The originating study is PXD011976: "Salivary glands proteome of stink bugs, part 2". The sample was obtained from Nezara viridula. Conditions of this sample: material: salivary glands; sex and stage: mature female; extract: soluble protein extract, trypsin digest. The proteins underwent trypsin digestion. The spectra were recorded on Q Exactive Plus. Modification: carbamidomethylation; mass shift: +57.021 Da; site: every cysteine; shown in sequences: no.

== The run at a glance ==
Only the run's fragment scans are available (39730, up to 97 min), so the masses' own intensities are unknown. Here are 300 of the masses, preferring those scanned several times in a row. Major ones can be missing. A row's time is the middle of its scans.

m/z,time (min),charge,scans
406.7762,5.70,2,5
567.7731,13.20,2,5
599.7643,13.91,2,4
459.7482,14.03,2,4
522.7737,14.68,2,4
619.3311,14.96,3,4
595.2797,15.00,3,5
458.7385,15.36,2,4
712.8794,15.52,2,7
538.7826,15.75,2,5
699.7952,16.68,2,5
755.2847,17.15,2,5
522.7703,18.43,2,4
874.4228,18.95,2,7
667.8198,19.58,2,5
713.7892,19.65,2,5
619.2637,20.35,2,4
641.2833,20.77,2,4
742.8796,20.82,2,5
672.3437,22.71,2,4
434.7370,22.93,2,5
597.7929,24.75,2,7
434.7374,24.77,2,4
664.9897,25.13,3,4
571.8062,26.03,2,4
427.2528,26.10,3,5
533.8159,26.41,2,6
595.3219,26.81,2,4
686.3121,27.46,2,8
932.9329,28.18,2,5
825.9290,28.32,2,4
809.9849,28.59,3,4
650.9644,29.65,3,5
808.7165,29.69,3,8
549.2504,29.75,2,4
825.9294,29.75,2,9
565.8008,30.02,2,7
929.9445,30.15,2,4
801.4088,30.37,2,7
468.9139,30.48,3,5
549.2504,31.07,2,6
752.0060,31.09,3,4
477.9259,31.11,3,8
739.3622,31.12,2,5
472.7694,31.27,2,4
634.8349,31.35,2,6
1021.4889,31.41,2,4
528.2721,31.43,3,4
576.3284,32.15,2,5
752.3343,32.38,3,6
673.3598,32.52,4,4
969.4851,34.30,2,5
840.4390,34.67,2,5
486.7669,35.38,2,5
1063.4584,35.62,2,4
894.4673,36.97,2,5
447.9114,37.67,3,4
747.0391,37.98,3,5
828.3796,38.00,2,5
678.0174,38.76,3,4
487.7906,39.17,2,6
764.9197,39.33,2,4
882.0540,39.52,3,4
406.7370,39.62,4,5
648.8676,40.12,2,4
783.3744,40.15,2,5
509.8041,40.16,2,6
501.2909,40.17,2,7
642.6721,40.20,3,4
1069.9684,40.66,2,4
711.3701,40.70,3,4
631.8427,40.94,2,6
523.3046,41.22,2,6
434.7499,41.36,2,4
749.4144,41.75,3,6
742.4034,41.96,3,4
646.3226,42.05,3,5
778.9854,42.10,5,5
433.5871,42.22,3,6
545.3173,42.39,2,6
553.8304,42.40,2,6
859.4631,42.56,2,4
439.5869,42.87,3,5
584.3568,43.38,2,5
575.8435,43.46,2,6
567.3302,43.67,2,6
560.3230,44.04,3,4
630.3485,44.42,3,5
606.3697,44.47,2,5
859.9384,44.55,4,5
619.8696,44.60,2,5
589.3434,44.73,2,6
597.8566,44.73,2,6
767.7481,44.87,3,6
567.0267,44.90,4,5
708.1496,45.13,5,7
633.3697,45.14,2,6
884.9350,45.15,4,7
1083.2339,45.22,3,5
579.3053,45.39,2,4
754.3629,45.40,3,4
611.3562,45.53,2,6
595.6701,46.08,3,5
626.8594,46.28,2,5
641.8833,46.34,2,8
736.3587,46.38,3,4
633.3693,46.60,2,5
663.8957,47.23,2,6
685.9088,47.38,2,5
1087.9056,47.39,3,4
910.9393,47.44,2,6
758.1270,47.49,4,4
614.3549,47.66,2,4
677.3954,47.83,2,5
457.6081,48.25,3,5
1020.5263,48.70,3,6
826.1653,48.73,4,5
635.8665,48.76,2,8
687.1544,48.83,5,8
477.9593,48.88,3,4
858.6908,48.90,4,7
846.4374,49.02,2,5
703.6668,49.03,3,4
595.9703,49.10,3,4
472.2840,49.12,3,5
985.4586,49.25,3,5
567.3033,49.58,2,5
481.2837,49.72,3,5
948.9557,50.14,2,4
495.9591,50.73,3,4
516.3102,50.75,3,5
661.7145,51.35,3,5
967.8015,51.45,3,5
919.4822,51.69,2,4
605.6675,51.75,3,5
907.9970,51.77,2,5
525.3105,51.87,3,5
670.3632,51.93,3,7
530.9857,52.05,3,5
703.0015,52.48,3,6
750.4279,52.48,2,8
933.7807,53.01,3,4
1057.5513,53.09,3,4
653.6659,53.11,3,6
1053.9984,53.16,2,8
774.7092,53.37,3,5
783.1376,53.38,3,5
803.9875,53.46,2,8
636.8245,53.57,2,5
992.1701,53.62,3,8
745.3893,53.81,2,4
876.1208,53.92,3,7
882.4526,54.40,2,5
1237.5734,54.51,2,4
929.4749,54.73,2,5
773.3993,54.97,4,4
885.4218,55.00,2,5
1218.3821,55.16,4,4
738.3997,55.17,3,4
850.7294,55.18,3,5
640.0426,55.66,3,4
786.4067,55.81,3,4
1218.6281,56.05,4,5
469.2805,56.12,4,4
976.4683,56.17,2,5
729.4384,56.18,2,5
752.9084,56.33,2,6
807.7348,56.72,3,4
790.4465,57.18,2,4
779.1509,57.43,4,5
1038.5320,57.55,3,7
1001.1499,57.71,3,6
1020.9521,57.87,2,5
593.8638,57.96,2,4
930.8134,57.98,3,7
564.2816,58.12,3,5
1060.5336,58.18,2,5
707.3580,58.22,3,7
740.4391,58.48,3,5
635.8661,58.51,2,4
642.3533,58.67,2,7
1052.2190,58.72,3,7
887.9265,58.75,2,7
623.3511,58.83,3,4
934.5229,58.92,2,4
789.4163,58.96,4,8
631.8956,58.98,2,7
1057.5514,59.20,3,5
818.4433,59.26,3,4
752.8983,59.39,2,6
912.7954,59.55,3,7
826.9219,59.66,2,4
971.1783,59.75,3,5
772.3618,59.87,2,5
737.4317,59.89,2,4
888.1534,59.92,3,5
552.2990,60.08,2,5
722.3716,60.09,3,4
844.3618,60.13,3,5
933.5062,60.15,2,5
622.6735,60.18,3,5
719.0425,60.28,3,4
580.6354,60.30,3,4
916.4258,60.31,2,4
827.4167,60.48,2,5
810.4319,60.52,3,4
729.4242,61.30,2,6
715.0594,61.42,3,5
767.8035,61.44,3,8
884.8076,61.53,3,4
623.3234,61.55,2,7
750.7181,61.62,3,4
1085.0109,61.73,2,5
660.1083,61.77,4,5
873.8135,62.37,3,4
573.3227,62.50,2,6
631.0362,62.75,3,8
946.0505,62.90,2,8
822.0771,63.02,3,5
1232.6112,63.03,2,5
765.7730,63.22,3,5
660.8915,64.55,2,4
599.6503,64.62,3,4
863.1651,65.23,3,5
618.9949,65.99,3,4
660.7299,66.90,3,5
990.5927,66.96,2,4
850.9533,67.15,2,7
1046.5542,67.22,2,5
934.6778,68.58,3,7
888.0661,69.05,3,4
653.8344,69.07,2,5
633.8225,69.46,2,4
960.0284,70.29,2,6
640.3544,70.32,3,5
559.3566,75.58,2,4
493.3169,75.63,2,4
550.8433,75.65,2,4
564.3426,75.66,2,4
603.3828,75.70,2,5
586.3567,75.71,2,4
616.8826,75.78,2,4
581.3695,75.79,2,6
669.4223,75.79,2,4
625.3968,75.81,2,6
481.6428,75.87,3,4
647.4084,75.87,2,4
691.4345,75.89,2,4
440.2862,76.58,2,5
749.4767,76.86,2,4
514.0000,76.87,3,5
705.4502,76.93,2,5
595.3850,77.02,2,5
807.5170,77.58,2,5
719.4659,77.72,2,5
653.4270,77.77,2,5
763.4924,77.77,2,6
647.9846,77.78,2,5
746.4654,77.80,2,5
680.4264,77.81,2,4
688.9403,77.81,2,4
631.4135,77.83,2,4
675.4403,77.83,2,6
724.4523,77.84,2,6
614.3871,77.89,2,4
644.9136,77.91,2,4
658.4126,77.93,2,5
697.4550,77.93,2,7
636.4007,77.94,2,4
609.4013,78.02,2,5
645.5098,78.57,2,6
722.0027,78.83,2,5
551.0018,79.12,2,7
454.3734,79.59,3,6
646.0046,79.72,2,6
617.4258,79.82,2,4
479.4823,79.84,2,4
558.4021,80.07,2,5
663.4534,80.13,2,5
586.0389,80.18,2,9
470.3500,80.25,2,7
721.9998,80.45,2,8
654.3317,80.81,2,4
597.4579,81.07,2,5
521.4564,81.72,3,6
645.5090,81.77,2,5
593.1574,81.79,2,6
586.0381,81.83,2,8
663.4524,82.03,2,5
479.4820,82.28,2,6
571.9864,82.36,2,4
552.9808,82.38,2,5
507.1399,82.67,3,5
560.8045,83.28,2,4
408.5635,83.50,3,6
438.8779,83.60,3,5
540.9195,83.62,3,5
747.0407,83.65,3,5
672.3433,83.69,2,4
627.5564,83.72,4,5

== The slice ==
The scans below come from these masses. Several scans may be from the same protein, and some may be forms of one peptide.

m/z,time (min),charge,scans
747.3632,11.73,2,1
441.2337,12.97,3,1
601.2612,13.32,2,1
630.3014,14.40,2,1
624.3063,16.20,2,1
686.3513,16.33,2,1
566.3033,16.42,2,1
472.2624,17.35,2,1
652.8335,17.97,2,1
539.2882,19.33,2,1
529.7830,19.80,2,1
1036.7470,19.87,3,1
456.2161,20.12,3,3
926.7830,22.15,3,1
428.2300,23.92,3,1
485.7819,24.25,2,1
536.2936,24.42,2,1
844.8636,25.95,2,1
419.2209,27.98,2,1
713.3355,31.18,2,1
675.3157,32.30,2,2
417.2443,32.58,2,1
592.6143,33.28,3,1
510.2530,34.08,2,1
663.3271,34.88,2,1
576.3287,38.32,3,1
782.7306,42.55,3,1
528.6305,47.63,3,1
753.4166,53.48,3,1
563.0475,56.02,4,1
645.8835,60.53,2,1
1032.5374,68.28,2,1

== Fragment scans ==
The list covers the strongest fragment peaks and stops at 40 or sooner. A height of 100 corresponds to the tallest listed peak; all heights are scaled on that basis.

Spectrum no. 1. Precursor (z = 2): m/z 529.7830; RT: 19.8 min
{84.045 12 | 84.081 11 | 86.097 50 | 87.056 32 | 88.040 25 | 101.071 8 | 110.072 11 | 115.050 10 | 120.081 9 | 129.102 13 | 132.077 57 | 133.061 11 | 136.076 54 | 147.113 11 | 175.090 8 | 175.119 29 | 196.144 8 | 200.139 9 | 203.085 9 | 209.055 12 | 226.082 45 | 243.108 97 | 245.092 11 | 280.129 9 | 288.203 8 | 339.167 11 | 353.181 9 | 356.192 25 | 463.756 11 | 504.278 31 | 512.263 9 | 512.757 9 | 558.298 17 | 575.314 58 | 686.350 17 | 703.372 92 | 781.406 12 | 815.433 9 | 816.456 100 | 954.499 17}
Peak identities: 175.119 = y1; 575.314 = y5; 703.372 = y6; 816.456 = y7; 243.108 = b2; 356.192 = b3; 686.350 = y6-17; 463.756 = y8-18^2+; 226.082 = b2-17; 339.167 = b3-17; 87.056 = a1; 84.045 = imm(E-18); 86.097 = imm(L/I); 101.071 = imm(Q)
Leading candidate: NQLQIGTER (75%); or something else (25%)

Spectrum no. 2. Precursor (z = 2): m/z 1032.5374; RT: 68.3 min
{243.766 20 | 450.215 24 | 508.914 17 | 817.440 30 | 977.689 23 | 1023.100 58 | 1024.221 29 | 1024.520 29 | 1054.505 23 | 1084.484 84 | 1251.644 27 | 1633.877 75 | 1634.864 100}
Peak identities: 450.215 = y4; 1024.520 = y9; 1251.644 = y11; 1633.877 = y15; 817.440 = y15^2+
Leading candidate: AASEAPSVVNLFSNLLSGMR with an M+1 precursor (60%); or something else (40%)
Protein: Large proline-rich protein BAG6 (NEZAVI_LOCUS610, A0A9P0DZU6), if the peptide is right

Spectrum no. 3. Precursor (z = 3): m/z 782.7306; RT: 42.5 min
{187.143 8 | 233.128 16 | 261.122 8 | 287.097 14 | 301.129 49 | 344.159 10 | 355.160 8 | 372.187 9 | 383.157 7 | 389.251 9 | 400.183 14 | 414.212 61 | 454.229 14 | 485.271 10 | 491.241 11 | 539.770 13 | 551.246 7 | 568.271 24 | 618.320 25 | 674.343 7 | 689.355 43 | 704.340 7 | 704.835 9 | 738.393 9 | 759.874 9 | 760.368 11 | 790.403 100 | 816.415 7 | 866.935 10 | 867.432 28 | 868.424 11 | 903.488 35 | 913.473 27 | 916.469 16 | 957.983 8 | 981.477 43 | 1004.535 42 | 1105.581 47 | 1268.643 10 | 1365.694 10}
Peak identities: 389.251 = y3; 618.320 = y5; 689.355 = y6; 790.403 = y7; 903.488 = y8; 1004.535 = y9; 1105.581 = y10; 1268.643 = y11; 1365.694 = y12; 301.129 = b2; 414.212 = b3; 738.393 = b7; 867.432 = b8; 981.477 = b9; 491.241 = b9^2+; 539.770 = b10^2+; 674.343 = y12-18^2+; 957.983 = y18-18^2+; 233.128 = internal PY-28; 261.122 = internal PY; 454.229 = internal LENP; 568.271 = internal PGGLEN
Leading candidate: YHIPGGLENPYTTLTANDLTR (99%)
Protein: Alpha-actinin, sarcomeric (NEZAVI_LOCUS11370, A0A9P0HIU8)

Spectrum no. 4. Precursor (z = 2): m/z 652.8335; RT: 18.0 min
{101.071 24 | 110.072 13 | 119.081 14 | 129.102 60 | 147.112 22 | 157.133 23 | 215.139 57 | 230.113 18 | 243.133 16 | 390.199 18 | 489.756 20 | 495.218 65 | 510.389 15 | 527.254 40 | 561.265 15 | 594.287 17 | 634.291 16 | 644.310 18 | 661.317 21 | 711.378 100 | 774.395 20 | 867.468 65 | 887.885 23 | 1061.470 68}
Peak identities: 147.112 = y1; 390.199 = y3; 527.254 = y4; 711.378 = y6; 867.468 = y8; 495.218 = b5; 594.287 = b6; 129.102 = y1-18; 489.756 = y9-17^2+; 230.113 = internal TQ; 101.071 = imm(Q); 110.072 = imm(H)
Leading candidate: (-17.03)-QPTQGVALHNEK (99%)
Protein: Diphthine--ammonia ligase (NEZAVI_LOCUS127, A0A9P0E1R6)

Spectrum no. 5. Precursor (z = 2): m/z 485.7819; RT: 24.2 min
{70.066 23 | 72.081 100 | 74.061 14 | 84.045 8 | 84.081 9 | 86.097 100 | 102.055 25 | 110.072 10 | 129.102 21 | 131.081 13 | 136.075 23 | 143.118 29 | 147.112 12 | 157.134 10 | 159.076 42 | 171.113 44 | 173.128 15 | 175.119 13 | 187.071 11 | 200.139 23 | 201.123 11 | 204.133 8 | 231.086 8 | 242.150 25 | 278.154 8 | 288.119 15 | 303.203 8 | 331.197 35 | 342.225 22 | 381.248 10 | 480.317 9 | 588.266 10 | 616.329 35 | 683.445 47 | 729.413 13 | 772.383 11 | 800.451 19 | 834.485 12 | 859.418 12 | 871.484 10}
Peak identities: 147.112 = y1; 331.197 = y3; 616.329 = y6; 729.413 = y7; 800.451 = y8; 871.484 = y9; 171.113 = b2; 242.150 = b3; 129.102 = y1-18; 143.118 = a2; 70.066 = imm(P); 72.081 = imm(V); 84.081 = imm(K-17); 86.097 = imm(L/I)
Leading candidate: VAALGLDPSK (99%)
Protein: Diphthine--ammonia ligase (NEZAVI_LOCUS127, A0A9P0E1R6)

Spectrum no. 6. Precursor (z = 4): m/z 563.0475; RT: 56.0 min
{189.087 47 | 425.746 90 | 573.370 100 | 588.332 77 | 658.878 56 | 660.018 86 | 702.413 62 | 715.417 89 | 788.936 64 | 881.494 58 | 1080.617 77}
Peak identities: 573.370 = y5; 702.413 = y6; 1080.617 = y9; 658.878 = y11^2+; 715.417 = y12^2+; 788.936 = y13^2+; 881.494 = y15^2+; 660.018 = y17^3+
Leading candidate: DGVSEGQFLHVLQHELTAIR (90%)
Protein: Protein argonaute-1 (NEZAVI_LOCUS13501, A0A9P0HP25)

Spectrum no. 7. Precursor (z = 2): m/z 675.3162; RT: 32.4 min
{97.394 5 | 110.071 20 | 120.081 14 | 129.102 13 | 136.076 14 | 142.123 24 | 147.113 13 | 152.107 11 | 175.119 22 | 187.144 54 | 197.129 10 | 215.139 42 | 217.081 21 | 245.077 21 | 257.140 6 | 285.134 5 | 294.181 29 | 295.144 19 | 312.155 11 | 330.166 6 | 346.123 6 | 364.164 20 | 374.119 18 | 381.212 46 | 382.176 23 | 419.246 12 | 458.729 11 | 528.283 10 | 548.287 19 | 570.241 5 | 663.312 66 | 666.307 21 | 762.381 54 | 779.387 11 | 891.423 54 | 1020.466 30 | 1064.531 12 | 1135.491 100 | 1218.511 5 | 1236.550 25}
Peak identities: 175.119 = y1; 891.423 = y9; 1020.466 = y10; 1135.491 = y11; 215.139 = b2; 330.166 = b3; 197.129 = b2-18; 312.155 = b3-18; 187.144 = a2; 666.307 = p-18^2+
Leading candidate: TIDENGNSVGTSR (70%); or something else (30%)
Protein: Uncharacterized protein (NEZAVI_LOCUS3634, A0A9P0EDD6), if the peptide is right

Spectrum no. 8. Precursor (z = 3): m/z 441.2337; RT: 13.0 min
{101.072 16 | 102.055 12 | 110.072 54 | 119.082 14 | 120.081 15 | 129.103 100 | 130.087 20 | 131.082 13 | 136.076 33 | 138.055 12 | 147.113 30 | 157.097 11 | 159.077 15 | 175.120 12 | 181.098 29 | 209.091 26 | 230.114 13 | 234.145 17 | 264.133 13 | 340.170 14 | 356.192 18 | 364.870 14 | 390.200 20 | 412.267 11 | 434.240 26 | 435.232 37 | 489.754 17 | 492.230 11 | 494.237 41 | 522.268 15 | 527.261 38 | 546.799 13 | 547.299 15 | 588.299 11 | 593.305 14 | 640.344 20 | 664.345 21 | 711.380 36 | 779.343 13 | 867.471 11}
Compared with scan 4, this peptide measures about 17.03 Da heavier. Recurring here: that scan's y1, y3, y4, y6 and y8.
Peak identities: 147.113 = y1; 390.200 = y3; 527.261 = y4; 264.133 = y4^2+; 640.344 = y5; 711.380 = y6; 356.192 = y6^2+; 867.471 = y8; 434.240 = y8^2+; 588.299 = b11^2+; 129.103 = y1-18; 130.087 = y1-17; 489.754 = y9-17^2+; 209.091 = b2-17; 494.237 = b5-18; 593.305 = b6-18; 664.345 = b7-18; 101.072 = a1; 435.232 = p-18^3+; 157.097 = internal GV; 230.114 = internal TQ; 102.055 = imm(E); 110.072 = imm(H)
Leading candidate: QPTQGVALHNEK (99%)
Protein: Diphthine--ammonia ligase (NEZAVI_LOCUS127, A0A9P0E1R6)

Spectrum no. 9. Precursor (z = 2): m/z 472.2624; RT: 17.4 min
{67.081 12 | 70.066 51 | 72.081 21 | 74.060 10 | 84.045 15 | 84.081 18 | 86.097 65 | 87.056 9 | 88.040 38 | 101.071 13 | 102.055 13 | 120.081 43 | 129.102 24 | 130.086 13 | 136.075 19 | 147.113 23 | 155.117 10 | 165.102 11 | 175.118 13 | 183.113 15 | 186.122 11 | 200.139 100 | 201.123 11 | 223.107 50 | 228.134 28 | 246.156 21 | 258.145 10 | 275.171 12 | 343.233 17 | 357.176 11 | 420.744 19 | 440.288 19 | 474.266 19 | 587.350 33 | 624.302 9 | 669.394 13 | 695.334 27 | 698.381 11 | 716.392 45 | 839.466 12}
Peak identities: 147.113 = y1; 275.171 = y2; 474.266 = y4; 587.350 = y5; 716.392 = y6; 228.134 = b2; 357.176 = b3; 129.102 = y1-18; 130.086 = y1-17; 258.145 = y2-17; 698.381 = y6-18; 87.056 = a1; 200.139 = a2; 84.045 = imm(E-18); 84.081 = imm(K-17); 86.097 = imm(L/I); 101.071 = imm(Q); 102.055 = imm(E)
Leading candidate: NLELAQQK (90%)
Protein: SGTA homodimerisation domain-containing protein (NEZAVI_LOCUS4337, A0A9P0EGU6)

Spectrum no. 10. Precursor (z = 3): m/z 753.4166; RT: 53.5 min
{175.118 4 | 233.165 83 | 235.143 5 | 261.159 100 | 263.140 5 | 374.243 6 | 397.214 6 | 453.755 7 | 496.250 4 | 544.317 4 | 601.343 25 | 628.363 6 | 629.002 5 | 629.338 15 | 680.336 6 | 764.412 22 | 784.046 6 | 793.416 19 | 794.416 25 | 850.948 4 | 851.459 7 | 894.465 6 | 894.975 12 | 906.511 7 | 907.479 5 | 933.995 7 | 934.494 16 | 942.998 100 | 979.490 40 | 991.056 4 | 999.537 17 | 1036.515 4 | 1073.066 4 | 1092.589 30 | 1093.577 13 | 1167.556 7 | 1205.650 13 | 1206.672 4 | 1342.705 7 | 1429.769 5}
Peak identities: 175.118 = y1; 544.317 = y5; 601.343 = y6; 764.412 = y7; 979.490 = y9; 1092.589 = y10; 1205.650 = y11; 1342.705 = y12; 1429.769 = y13; 794.416 = y15^2+; 850.948 = y16^2+; 894.465 = y17^2+; 942.998 = y18^2+; 629.002 = y18^3+; 999.537 = y19^2+; 1073.066 = y20^2+; 261.159 = b2; 374.243 = b3; 933.995 = y18-18^2+; 934.494 = y18-17^2+; 233.165 = a2
Leading candidate: LFLPSLSASHLLSQYGAAINR (99%)
Protein: 26S proteasome non-ATPase regulatory subunit 5 (NEZAVI_LOCUS10225, A0A9P0MS39)

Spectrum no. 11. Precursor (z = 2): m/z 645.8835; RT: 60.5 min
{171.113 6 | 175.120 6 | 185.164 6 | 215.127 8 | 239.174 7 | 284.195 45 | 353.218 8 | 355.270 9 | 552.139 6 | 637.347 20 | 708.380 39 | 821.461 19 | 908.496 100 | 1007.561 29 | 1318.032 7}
Peak identities: 175.120 = y1; 637.347 = y4; 708.380 = y5; 821.461 = y6; 908.496 = y7; 1007.561 = y8; 171.113 = b2; 284.195 = b3
Leading candidate: LGLVSLAYLWR (99%)
Protein: Diphthine--ammonia ligase (NEZAVI_LOCUS127, A0A9P0E1R6)

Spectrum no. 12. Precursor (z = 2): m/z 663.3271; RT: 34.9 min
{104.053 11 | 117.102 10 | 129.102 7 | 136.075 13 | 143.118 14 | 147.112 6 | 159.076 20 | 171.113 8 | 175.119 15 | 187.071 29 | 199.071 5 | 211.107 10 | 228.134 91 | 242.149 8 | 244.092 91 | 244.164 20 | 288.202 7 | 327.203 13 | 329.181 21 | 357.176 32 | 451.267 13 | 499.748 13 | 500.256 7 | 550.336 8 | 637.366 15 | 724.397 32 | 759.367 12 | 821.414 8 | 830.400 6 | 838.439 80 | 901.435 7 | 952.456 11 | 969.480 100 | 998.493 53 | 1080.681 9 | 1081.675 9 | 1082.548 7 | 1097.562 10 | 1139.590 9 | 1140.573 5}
Peak identities: 175.119 = y1; 288.202 = y2; 451.267 = y3; 550.336 = y4; 637.366 = y5; 724.397 = y6; 838.439 = y7; 969.480 = y8; 1139.590 = y10; 187.071 = b2; 244.092 = b3; 357.176 = b4; 821.414 = y7-17; 952.456 = y8-17; 159.076 = a2; 329.181 = a4; 143.118 = internal GL-28; 171.113 = internal GL; 242.149 = internal AGL; 104.053 = imm(M); 136.075 = imm(Y)
Leading candidate: DAGLMNSSVYLR (99%)
Protein: NSFL1 cofactor p47 (NEZAVI_LOCUS12917, A0A9P0MW04)
Probably co-isolated: VQVPAAPDDWVK (2+), giving 147.112 = y1; 228.134 = b2; 327.203 = b3; 759.367 = y6; 830.400 = y7; 901.435 = y8; 998.493 = y9; 1097.562 = y10

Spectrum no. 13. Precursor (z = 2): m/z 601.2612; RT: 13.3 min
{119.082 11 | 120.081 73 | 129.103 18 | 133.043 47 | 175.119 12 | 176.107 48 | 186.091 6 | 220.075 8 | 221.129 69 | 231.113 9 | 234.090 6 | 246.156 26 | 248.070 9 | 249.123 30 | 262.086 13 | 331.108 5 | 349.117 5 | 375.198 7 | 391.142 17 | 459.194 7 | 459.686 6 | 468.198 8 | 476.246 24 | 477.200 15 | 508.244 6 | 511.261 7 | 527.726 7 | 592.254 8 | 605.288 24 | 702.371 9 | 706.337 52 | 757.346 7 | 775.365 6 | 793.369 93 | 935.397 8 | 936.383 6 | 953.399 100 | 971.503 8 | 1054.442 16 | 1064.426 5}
Peak identities: 175.119 = y1; 246.156 = y2; 375.198 = y3; 476.246 = y4; 605.288 = y5; 706.337 = y6; 793.369 = y7; 953.399 = y8; 477.200 = y8^2+; 1054.442 = y9; 527.726 = y9^2+; 249.123 = b2; 775.365 = y7-18; 935.397 = y8-18; 468.198 = y8-18^2+; 231.113 = b2-18; 391.142 = b3-18; 221.129 = a2; 592.254 = p-18^2+; 220.075 = internal CS-28; 234.090 = internal TC-28; 248.070 = internal CS; 262.086 = internal TC; 331.108 = internal TCS-18; 349.117 = internal TCS; 120.081 = imm(F); 133.043 = imm(C(cam))
Leading candidate: FTCSTETEAR (99%)
Protein: NSFL1 cofactor p47 (NEZAVI_LOCUS12917, A0A9P0MW04)

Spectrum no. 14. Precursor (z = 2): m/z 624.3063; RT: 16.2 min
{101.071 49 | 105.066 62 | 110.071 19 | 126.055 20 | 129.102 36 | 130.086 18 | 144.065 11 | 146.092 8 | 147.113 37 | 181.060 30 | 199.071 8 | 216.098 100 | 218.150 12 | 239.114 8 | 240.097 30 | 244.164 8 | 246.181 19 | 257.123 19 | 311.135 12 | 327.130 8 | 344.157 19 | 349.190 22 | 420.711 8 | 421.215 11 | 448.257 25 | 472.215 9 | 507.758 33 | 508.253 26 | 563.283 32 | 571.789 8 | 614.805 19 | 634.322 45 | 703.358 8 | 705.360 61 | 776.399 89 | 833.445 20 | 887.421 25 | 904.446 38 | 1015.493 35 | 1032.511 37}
Peak identities: 147.113 = y1; 218.150 = y2; 349.190 = y3; 448.257 = y4; 563.283 = y5; 634.322 = y6; 705.360 = y7; 776.399 = y8; 904.446 = y9; 1032.511 = y10; 216.098 = b2; 344.157 = b3; 472.215 = b4; 129.102 = y1-18; 130.086 = y1-17; 887.421 = y9-17; 1015.493 = y10-17; 507.758 = y10-18^2+; 571.789 = y11-18^2+; 199.071 = b2-17; 327.130 = b3-17; 257.123 = internal QQ; 101.071 = imm(Q)
Leading candidate: SQQQAAADVMAK (99%)
Protein: GYF domain-containing protein (NEZAVI_LOCUS5115, A0A9P0E671)

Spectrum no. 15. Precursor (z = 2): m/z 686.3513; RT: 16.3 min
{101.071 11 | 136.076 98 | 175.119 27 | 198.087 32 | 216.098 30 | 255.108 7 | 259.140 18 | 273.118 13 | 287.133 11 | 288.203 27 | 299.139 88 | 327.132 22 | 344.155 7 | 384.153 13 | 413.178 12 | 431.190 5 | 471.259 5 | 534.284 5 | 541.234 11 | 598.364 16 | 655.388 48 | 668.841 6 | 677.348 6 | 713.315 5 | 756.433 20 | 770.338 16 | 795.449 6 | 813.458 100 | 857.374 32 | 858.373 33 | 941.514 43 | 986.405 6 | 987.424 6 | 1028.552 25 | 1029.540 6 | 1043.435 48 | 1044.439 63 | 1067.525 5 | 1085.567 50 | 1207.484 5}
Peak identities: 175.119 = y1; 288.203 = y2; 598.364 = y5; 655.388 = y6; 756.433 = y7; 813.458 = y8; 941.514 = y9; 471.259 = y9^2+; 1028.552 = y10; 1085.567 = y11; 216.098 = b3; 287.133 = b4; 344.155 = b5; 431.190 = b6; 795.449 = y8-18; 534.284 = y11-18^2+; 198.087 = b3-18; 413.178 = b6-18; 541.234 = b7-18; 259.140 = a4; 677.348 = p-18^2+; 255.108 = internal GSQ-18; 273.118 = internal GSQ; 101.071 = imm(Q)
Leading candidate: ASGAGSQGTGPNVIR (99%)
Protein: Large proline-rich protein BAG6 (NEZAVI_LOCUS610, A0A9P0DZU6)
Probably co-isolated: YYGESGGSSSYGR (2+), giving 327.132 = b2; 384.153 = b3; 713.315 = y7; 770.338 = y8; 857.374 = y9; 1043.435 = y11

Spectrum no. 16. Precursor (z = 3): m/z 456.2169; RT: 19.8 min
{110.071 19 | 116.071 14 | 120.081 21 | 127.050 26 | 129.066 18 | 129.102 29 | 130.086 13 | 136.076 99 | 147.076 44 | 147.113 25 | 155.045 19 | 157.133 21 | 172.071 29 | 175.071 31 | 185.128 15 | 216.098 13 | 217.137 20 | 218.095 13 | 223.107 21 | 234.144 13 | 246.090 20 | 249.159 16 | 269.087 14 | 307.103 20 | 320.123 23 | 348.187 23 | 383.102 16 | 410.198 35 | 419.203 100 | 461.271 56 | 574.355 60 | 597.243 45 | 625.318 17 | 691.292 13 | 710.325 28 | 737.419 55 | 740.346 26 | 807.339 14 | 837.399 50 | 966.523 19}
Peak identities: nothing assigned
Leading candidate: no peptide assigned

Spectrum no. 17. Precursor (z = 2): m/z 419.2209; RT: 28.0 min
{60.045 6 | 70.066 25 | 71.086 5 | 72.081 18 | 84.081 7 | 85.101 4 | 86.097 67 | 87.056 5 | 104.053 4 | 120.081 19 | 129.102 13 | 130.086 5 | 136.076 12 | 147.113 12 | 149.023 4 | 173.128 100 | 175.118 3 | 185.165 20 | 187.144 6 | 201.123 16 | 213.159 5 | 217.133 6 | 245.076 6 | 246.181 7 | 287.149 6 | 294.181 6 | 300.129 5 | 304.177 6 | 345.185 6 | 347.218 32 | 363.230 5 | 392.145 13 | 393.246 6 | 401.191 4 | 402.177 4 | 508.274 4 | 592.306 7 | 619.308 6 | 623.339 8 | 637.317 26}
Peak identities: 147.113 = y1; 246.181 = y2; 393.246 = y3; 508.274 = y4; 637.317 = y5; 201.123 = b2; 129.102 = y1-18; 130.086 = y1-17; 619.308 = y5-18; 60.045 = a1; 173.128 = a2; 245.076 = internal ED; 392.145 = internal EDF; 72.081 = imm(V); 84.081 = imm(K-17); 86.097 = imm(L/I); 120.081 = imm(F)
Leading candidate: SIEDFVK (99%)
Protein: NSFL1 cofactor p47 (NEZAVI_LOCUS12917, A0A9P0MW04)

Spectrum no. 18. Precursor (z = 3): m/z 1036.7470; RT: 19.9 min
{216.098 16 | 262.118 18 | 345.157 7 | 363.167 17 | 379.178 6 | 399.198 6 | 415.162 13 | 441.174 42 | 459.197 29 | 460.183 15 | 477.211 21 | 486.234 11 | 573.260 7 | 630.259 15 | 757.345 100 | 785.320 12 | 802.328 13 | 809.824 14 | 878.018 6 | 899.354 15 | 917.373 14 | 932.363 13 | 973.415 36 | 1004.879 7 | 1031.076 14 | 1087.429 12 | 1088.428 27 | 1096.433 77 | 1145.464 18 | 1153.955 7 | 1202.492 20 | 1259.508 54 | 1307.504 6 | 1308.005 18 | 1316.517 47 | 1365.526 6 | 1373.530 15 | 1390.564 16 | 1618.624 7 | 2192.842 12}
Peak identities: 399.198 = y3; 486.234 = y4; 573.260 = y5; 757.345 = y7; 379.178 = y7^2+; 973.415 = y9; 1088.428 = y10; 1145.464 = y11; 1202.492 = y12; 1259.508 = y13; 630.259 = y13^2+; 1390.564 = y14; 1618.624 = y17; 809.824 = y17^2+; 932.363 = y20^2+; 1096.433 = y24^2+; 1153.955 = y25^2+; 1316.517 = y28^2+; 1373.530 = y29^2+; 216.098 = b2; 363.167 = b3; 477.211 = b4; 917.373 = b8; 1087.429 = y24-18^2+; 1307.504 = y28-18^2+; 1308.005 = y28-17^2+; 345.157 = b3-18; 459.197 = b4-18; 460.183 = b4-17; 785.320 = b7-17; 899.354 = b8-18; 1031.076 = p-17^3+; 262.118 = internal FN; 441.174 = internal PNND
Leading candidate: QSFNPNNDPSGSGGMGGNMGGGDSEPSSSHDK (99%)
Protein: SGTA homodimerisation domain-containing protein (NEZAVI_LOCUS4337, A0A9P0EGU6)

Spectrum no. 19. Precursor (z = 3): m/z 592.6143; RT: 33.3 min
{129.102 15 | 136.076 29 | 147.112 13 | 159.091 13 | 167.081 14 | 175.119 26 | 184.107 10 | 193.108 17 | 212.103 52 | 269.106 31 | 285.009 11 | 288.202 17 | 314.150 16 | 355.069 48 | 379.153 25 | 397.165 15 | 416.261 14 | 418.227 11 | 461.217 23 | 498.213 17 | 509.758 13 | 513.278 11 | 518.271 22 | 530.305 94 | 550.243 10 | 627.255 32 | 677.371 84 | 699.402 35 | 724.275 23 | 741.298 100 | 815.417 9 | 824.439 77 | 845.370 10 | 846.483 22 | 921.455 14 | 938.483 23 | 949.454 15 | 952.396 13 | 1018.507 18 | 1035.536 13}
Peak identities: 175.119 = y1; 288.202 = y2; 416.261 = y3; 530.305 = y4; 677.371 = y5; 824.439 = y6; 938.483 = y7; 1035.536 = y8; 518.271 = y8^2+; 269.106 = b2; 397.165 = b3; 498.213 = b4; 627.255 = b5; 741.298 = b6; 952.396 = b8; 513.278 = y4-17; 921.455 = y7-17; 1018.507 = y8-17; 509.758 = y8-17^2+; 379.153 = b3-18; 724.275 = b6-17; 184.107 = internal NP-28; 212.103 = internal NP
Leading candidate: HMQTENPNFFNQLR (99%)
Protein: SGTA homodimerisation domain-containing protein (NEZAVI_LOCUS4337, A0A9P0EGU6)

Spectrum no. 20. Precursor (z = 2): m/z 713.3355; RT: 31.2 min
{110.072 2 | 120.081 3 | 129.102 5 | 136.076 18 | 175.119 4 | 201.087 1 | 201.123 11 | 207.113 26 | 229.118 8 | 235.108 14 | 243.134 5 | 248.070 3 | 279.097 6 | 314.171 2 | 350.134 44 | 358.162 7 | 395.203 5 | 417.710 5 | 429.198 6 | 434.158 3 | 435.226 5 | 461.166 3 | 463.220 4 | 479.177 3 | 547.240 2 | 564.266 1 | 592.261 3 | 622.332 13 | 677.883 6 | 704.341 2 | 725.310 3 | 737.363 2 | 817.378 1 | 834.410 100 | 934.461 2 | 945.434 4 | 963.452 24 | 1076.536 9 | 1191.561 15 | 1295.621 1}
Peak identities: 175.119 = y1; 395.203 = y3; 622.332 = y5; 737.363 = y6; 834.410 = y7; 417.710 = y7^2+; 963.452 = y8; 1076.536 = y9; 1191.561 = y10; 235.108 = b2; 350.134 = b3; 463.220 = b4; 592.261 = b5; 817.378 = y7-17; 945.434 = y8-18; 207.113 = a2; 435.226 = a4; 564.266 = a5; 201.123 = internal DL-28; 229.118 = internal DL; 243.134 = internal LE; 279.097 = internal YD; 358.162 = internal DLE; 136.076 = imm(Y)
Leading candidate: AYDLEPDNIGYR (99%)
Protein: SGTA homodimerisation domain-containing protein (NEZAVI_LOCUS4337, A0A9P0EGU6)

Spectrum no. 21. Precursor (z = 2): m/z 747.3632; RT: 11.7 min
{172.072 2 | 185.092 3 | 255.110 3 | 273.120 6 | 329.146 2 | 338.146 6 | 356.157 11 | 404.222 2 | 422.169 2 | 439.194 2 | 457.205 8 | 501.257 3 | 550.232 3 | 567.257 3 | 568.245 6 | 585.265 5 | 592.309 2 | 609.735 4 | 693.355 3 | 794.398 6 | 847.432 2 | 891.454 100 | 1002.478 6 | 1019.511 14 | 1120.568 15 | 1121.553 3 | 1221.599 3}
Peak identities: 404.222 = y3; 592.309 = y5; 693.355 = y6; 794.398 = y7; 891.454 = y8; 1019.511 = y9; 1120.568 = y10; 1221.599 = y11; 172.072 = b2; 273.120 = b3; 1002.478 = y9-17; 501.257 = y9-18^2+; 255.110 = b3-18; 356.157 = b4-18; 457.205 = b5-18; 585.265 = b6-18
Leading candidate: GNTTTQPTTSTQTR (99%)
Protein: Large proline-rich protein BAG6 (NEZAVI_LOCUS610, A0A9P0DZU6)

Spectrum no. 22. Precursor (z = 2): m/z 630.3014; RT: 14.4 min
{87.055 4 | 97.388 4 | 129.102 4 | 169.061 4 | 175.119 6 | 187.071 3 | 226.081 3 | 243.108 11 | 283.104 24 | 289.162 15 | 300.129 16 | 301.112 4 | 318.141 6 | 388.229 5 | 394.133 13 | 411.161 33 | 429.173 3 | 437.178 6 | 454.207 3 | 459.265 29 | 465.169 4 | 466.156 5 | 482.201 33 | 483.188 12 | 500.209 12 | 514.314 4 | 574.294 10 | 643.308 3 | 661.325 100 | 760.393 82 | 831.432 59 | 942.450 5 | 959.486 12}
Peak identities: 175.119 = y1; 289.162 = y2; 388.229 = y3; 459.265 = y4; 574.294 = y5; 661.325 = y6; 760.393 = y7; 831.432 = y8; 959.486 = y9; 187.071 = b2; 301.112 = b3; 429.173 = b4; 500.209 = b5; 169.061 = b2-18; 283.104 = b3-18; 411.161 = b4-18; 482.201 = b5-18; 483.188 = b5-17; 243.108 = internal NQ; 300.129 = internal GNQ; 87.055 = imm(N)
Leading candidate: EGNQAVSDAVNR (99%)
Protein: Large proline-rich protein BAG6 (NEZAVI_LOCUS610, A0A9P0DZU6)

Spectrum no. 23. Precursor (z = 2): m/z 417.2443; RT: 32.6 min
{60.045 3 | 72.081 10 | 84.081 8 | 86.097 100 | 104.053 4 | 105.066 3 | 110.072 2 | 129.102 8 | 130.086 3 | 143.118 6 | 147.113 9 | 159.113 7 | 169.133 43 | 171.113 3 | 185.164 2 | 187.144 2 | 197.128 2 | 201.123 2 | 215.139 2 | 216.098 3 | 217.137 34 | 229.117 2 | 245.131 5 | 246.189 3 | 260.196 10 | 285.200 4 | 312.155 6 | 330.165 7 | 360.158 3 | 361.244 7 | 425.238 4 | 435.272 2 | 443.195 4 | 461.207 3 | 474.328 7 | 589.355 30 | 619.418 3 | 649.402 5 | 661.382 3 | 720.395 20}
Peak identities: 147.113 = y1; 260.196 = y2; 361.244 = y3; 474.328 = y4; 589.355 = y5; 245.131 = b2; 360.158 = b3; 129.102 = y1-18; 130.086 = y1-17; 217.137 = a2; 187.144 = internal IT-28; 197.128 = internal IT-18; 201.123 = internal ID-28; 215.139 = internal IT; 229.117 = internal ID; 312.155 = internal DIT-18; 330.165 = internal DIT; 84.081 = imm(K-17); 86.097 = imm(L/I); 104.053 = imm(M)
Leading candidate: MIDITIK (85%); or something else (15%)
Protein: Large proline-rich protein BAG6 (NEZAVI_LOCUS610, A0A9P0DZU6)

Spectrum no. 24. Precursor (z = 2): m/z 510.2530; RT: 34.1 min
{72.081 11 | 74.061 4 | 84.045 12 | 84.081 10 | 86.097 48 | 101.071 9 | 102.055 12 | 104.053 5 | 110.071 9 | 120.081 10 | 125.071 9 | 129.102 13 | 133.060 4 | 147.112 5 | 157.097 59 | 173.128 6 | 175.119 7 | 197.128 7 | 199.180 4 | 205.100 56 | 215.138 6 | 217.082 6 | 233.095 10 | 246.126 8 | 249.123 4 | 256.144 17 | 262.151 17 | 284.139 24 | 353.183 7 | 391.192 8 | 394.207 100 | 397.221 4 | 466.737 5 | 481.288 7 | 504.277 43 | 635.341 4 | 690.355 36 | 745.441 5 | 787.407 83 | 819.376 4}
Peak identities: 175.119 = y1; 262.151 = y2; 391.192 = y3; 504.277 = y4; 690.355 = y5; 787.407 = y6; 394.207 = y6^2+; 233.095 = b2; 74.061 = a1; 205.100 = a2; 217.082 = internal ES; 256.144 = internal PW-28; 284.139 = internal PW; 397.221 = internal PWL; 84.045 = imm(E-18); 86.097 = imm(L/I); 102.055 = imm(E); 104.053 = imm(M)
Leading candidate: TMPWLESR (99%)
Protein: Alpha-actinin, sarcomeric (NEZAVI_LOCUS11370, A0A9P0HIU8)

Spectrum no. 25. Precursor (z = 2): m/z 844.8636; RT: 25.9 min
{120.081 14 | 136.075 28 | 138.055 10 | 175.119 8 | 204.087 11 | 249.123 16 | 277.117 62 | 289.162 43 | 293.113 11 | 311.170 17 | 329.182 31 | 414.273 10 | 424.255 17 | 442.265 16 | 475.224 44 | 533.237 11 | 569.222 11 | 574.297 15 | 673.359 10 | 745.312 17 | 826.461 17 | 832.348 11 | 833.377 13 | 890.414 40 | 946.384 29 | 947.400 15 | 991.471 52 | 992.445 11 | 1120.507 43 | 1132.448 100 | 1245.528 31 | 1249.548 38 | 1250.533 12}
Peak identities: 175.119 = y1; 289.162 = y2; 475.224 = y4; 574.297 = y5; 673.359 = y6; 890.414 = y8; 991.471 = y9; 1120.507 = y10; 1249.548 = y11; 277.117 = b2; 569.222 = b4; 249.123 = a2; 293.113 = internal EY; 120.081 = imm(F); 136.075 = imm(Y)
Leading candidate: FEYEETGCVVGENR (99%)
Protein: Diphthine--ammonia ligase (NEZAVI_LOCUS127, A0A9P0E1R6)
Probably co-isolated: LSAGLIGENSPDEDGGR (2+), giving 329.182 = b4; 442.265 = b5; 745.312 = y7; 946.384 = y9; 1132.448 = y11; 1245.528 = y12

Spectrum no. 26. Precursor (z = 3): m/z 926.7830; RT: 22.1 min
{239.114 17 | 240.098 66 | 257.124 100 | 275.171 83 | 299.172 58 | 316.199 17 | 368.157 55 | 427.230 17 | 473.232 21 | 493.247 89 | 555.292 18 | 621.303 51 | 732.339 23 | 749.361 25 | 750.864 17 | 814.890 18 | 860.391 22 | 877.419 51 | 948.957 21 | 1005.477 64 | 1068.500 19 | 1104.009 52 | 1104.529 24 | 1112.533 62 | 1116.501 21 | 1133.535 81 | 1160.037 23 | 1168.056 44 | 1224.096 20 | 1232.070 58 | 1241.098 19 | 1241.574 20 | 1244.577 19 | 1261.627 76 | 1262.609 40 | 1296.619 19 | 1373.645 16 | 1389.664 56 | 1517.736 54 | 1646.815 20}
Peak identities: 275.171 = y3; 493.247 = y5; 621.303 = y6; 749.361 = y7; 877.419 = y8; 1005.477 = y9; 1133.535 = y10; 948.957 = y16^2+; 1112.533 = y19^2+; 299.172 = b3; 427.230 = b4; 555.292 = b5; 1261.627 = b11; 1517.736 = b13; 732.339 = y7-17; 860.391 = y8-17; 1116.501 = y10-17; 1068.500 = y18-17^2+; 1104.009 = y19-17^2+; 1168.056 = y20-17^2+; 1232.070 = y21-17^2+; 750.864 = b13-17^2+; 814.890 = b14-17^2+; 1389.664 = p^2+; 257.124 = internal QQ
Leading candidate: GLQQQAQQHLEQQQQQQQQSMGAK (99%)
Protein: GYF domain-containing protein (NEZAVI_LOCUS5115, A0A9P0E671)

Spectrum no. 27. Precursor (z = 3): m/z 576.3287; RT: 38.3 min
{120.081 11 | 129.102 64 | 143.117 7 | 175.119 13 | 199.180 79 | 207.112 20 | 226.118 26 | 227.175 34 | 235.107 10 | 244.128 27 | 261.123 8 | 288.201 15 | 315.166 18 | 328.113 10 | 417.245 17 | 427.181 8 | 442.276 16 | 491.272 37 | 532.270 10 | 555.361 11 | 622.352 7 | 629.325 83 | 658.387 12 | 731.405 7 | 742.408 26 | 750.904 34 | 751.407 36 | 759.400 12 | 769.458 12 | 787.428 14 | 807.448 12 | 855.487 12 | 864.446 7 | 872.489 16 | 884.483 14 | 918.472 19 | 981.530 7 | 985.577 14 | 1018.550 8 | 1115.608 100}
Peak identities: 175.119 = y1; 288.201 = y2; 417.245 = y3; 532.270 = y4; 629.325 = y5; 315.166 = y5^2+; 742.408 = y6; 855.487 = y7; 1018.550 = y8; 1115.608 = y9; 622.352 = y10^2+; 750.904 = y13^2+; 807.448 = y14^2+; 227.175 = b2; 872.489 = b8; 985.577 = b9; 199.180 = a2; 244.128 = internal DK; 261.123 = internal PY; 751.407 = y13^2+ isotope
Leading candidate: ILAADKPYILPDELR (99%)
Protein: Alpha-actinin, sarcomeric (NEZAVI_LOCUS11370, A0A9P0HIU8)

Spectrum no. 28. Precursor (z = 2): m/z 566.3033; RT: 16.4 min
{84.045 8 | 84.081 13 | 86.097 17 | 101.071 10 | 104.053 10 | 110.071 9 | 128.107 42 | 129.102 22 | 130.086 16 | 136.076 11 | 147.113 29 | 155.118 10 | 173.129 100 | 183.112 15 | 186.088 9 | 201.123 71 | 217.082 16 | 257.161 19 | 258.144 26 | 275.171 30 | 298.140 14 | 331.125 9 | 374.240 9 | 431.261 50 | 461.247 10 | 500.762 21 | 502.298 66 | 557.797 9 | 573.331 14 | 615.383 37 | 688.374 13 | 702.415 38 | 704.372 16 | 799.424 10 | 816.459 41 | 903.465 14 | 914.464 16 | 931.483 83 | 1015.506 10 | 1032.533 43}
Peak identities: 147.113 = y1; 275.171 = y2; 374.240 = y3; 431.261 = y4; 502.298 = y5; 615.383 = y6; 702.415 = y7; 816.459 = y8; 931.483 = y9; 1032.533 = y10; 201.123 = b2; 129.102 = y1-18; 130.086 = y1-17; 257.161 = y2-18; 258.144 = y2-17; 799.424 = y8-17; 914.464 = y9-17; 1015.506 = y10-17; 183.112 = b2-18; 298.140 = b3-18; 173.129 = a2; 217.082 = internal TD; 331.125 = internal TDN; 84.045 = imm(Q-17); 84.081 = imm(K-17); 86.097 = imm(L/I); 101.071 = imm(Q)
Leading candidate: VTDNSLAGVQK (99%)
Protein: Alpha-actinin, sarcomeric (NEZAVI_LOCUS11370, A0A9P0HIU8)

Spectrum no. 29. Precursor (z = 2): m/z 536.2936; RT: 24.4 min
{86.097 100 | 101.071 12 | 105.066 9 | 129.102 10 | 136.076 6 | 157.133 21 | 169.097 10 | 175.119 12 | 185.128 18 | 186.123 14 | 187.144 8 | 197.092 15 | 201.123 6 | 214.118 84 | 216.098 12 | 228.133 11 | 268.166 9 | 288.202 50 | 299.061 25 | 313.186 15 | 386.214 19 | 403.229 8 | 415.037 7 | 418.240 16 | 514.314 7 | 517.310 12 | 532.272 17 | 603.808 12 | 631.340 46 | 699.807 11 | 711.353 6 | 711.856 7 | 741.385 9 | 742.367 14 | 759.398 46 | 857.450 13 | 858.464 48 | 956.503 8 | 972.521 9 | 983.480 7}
Peak identities: 175.119 = y1; 288.202 = y2; 403.229 = y3; 532.272 = y4; 631.340 = y5; 759.398 = y6; 858.464 = y7; 214.118 = b2; 313.186 = b3; 741.385 = y6-18; 742.367 = y6-17; 197.092 = b2-17; 186.123 = a2; 228.133 = internal VQ; 86.097 = imm(L/I); 101.071 = imm(Q)
Leading candidate: VNVQVEDLR (99%)
Protein: NSFL1 cofactor p47 (NEZAVI_LOCUS12917, A0A9P0MW04)

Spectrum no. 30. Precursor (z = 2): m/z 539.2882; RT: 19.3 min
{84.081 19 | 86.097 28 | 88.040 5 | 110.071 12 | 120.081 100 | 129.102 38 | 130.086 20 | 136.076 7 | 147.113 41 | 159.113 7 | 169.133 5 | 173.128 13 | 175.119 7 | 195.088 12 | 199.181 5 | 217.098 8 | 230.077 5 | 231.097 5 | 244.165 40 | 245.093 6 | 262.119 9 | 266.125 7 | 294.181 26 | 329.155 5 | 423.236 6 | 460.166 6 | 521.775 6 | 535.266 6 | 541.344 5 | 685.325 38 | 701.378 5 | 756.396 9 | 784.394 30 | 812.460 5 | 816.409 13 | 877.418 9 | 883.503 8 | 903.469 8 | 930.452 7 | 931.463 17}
Peak identities: 147.113 = y1; 294.181 = y2; 329.155 = b3; 685.325 = b7; 784.394 = b8; 931.463 = b9; 129.102 = y1-18; 130.086 = y1-17; 756.396 = a8; 903.469 = a9; 84.081 = imm(K-17); 88.040 = imm(D); 120.081 = imm(F)
Leading candidate: RGDVAGEVFK (90%)
Protein: NSFL1 cofactor p47 (NEZAVI_LOCUS12917, A0A9P0MW04)

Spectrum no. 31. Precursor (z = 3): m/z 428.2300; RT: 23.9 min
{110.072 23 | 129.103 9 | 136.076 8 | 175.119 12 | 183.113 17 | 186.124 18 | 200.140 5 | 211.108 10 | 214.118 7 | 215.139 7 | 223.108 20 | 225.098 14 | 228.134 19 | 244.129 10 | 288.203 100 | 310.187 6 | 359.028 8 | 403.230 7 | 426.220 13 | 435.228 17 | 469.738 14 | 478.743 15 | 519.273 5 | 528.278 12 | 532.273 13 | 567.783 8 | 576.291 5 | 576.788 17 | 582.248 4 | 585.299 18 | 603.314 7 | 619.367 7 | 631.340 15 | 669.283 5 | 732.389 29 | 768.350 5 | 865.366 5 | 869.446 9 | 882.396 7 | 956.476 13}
Peak identities: 175.119 = y1; 288.203 = y2; 403.230 = y3; 532.273 = y4; 631.340 = y5; 732.389 = y6; 869.446 = y7; 435.228 = y7^2+; 956.476 = y8; 478.743 = y8^2+; 528.278 = y9^2+; 585.299 = y10^2+; 228.134 = b2; 426.220 = y7-18^2+; 469.738 = y8-18^2+; 519.273 = y9-18^2+; 576.291 = y10-18^2+; 576.788 = y10-17^2+; 211.108 = b2-17; 200.140 = a2; 186.124 = internal NV-28; 214.118 = internal NV; 225.098 = internal SH; 110.072 = imm(H)
Leading candidate: LNVSHTVEDLR (99%)
Protein: NSFL1 cofactor p47 (NEZAVI_LOCUS12917, A0A9P0MW04)

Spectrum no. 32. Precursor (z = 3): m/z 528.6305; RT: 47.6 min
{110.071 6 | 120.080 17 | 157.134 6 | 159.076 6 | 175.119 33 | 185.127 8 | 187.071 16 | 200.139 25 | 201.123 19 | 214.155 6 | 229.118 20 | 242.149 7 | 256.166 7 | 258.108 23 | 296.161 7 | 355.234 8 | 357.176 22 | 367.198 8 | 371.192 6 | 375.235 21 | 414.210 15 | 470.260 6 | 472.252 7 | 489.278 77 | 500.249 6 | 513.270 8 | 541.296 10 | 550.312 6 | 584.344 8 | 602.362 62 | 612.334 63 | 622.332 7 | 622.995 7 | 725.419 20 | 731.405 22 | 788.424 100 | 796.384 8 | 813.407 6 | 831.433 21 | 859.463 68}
Peak identities: 175.119 = y1; 375.235 = y3; 489.278 = y4; 602.362 = y5; 731.405 = y6; 788.424 = y7; 859.463 = y8; 229.118 = b2; 357.176 = b3; 470.260 = b4; 541.296 = b5; 612.334 = b6; 725.419 = b7; 472.252 = y4-17; 201.123 = a2; 584.344 = a6; 157.134 = internal IA-28; 159.076 = internal GE-28; 185.127 = internal IA; 187.071 = internal GE; 214.155 = internal QI-28; 242.149 = internal QI; 256.166 = internal IAA; 258.108 = internal EQ; 371.192 = internal EQI
Leading candidate: VEQIAAIAGELNSLR (99%)
Protein: Alpha-actinin, sarcomeric (NEZAVI_LOCUS11370, A0A9P0HIU8)

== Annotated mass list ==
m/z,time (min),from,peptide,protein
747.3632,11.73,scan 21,GNTTTQPTTSTQTR,Large proline-rich protein BAG6 (A0A9P0DZU6)
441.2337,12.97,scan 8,QPTQGVALHNEK,Diphthine--ammonia ligase (A0A9P0E1R6)
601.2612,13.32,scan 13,FTCSTETEAR,NSFL1 cofactor p47 (A0A9P0MW04)
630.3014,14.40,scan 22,EGNQAVSDAVNR,Large proline-rich protein BAG6 (A0A9P0DZU6)
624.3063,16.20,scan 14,SQQQAAADVMAK,GYF domain-containing protein (A0A9P0E671)
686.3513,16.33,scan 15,ASGAGSQGTGPNVIR,Large proline-rich protein BAG6 (A0A9P0DZU6)
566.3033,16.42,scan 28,VTDNSLAGVQK,"Alpha-actinin, sarcomeric (A0A9P0HIU8)"
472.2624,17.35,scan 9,NLELAQQK,SGTA homodimerisation domain-containing protein (A0A9P0EGU6)
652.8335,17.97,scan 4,(-17.03)-QPTQGVALHNEK,Diphthine--ammonia ligase (A0A9P0E1R6)
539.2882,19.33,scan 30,RGDVAGEVFK,NSFL1 cofactor p47 (A0A9P0MW04)
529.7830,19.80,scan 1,NQLQIGTER (uncertain),-
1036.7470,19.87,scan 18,QSFNPNNDPSGSGGMGGNMGGGDSEPSSSHDK,SGTA homodimerisation domain-containing protein (A0A9P0EGU6)
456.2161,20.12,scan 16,unknown,-
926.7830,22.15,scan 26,GLQQQAQQHLEQQQQQQQQSMGAK,GYF domain-containing protein (A0A9P0E671)
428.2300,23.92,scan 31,LNVSHTVEDLR,NSFL1 cofactor p47 (A0A9P0MW04)
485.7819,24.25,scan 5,VAALGLDPSK,Diphthine--ammonia ligase (A0A9P0E1R6)
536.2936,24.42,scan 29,VNVQVEDLR,NSFL1 cofactor p47 (A0A9P0MW04)
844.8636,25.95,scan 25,FEYEETGCVVGENR,Diphthine--ammonia ligase (A0A9P0E1R6)
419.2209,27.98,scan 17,SIEDFVK,NSFL1 cofactor p47 (A0A9P0MW04)
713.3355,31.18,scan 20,AYDLEPDNIGYR,SGTA homodimerisation domain-containing protein (A0A9P0EGU6)
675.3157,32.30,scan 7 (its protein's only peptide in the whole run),TIDENGNSVGTSR (uncertain),"Uncharacterized protein (A0A9P0EDD6), if the peptide is right (rests on one peptide)"
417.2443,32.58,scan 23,MIDITIK,Large proline-rich protein BAG6 (A0A9P0DZU6)
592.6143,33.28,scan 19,HMQTENPNFFNQLR,SGTA homodimerisation domain-containing protein (A0A9P0EGU6)
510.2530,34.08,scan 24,TMPWLESR,"Alpha-actinin, sarcomeric (A0A9P0HIU8)"
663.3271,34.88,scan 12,DAGLMNSSVYLR,NSFL1 cofactor p47 (A0A9P0MW04)
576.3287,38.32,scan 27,ILAADKPYILPDELR,"Alpha-actinin, sarcomeric (A0A9P0HIU8)"
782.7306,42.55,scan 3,YHIPGGLENPYTTLTANDLTR,"Alpha-actinin, sarcomeric (A0A9P0HIU8)"
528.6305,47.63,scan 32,VEQIAAIAGELNSLR,"Alpha-actinin, sarcomeric (A0A9P0HIU8)"
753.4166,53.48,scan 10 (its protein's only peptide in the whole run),LFLPSLSASHLLSQYGAAINR,26S proteasome non-ATPase regulatory subunit 5 (A0A9P0MS39) (rests on one peptide)
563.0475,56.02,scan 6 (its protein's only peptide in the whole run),DGVSEGQFLHVLQHELTAIR,Protein argonaute-1 (A0A9P0HP25) (rests on one peptide)
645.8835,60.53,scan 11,LGLVSLAYLWR,Diphthine--ammonia ligase (A0A9P0E1R6)
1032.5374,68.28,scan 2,AASEAPSVVNLFSNLLSGMR with an M+1 precursor (uncertain),"Large proline-rich protein BAG6 (A0A9P0DZU6), if the peptide is right"

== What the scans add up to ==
- Scans 3, 24, 27, 28 and 32: 5 peptides of Alpha-actinin, sarcomeric (NEZAVI_LOCUS11370, A0A9P0HIU8). These scans cover residues 228-246, 386-400, 517-537 and 770-784 of its 827 residues.
- Scans 4, 5, 8, 11 and 25: 4 peptides of Diphthine--ammonia ligase (NEZAVI_LOCUS127, A0A9P0E1R6). These scans cover residues 70-81, 131-141, 163-172 and 555-568 of its 703 residues.
- Scans 9, 18, 19 and 20: 4 peptides of SGTA homodimerisation domain-containing protein (NEZAVI_LOCUS4337, A0A9P0EGU6). These scans cover residues 177-188, 190-197 and 299-344 of its 346 residues.
- Scans 12, 13, 17, 29, 30 and 31: 6 peptides of NSFL1 cofactor p47 (NEZAVI_LOCUS12917, A0A9P0MW04). These scans cover residues 7-23, 146-155, 261-269, 348-358 and 393-404 of its 407 residues.
- Scans 14 and 26: 2 peptides of GYF domain-containing protein (NEZAVI_LOCUS5115, A0A9P0E671). These scans cover residues 869-880 and 912-935 of its 1205 residues.
- Scans 15, 21, 22 and 23: 4 peptides of Large proline-rich protein BAG6 (NEZAVI_LOCUS610, A0A9P0DZU6). These scans cover residues 1-7, 533-546, 635-649 and 744-755 of its 1097 residues. Scan 2 may belong here too.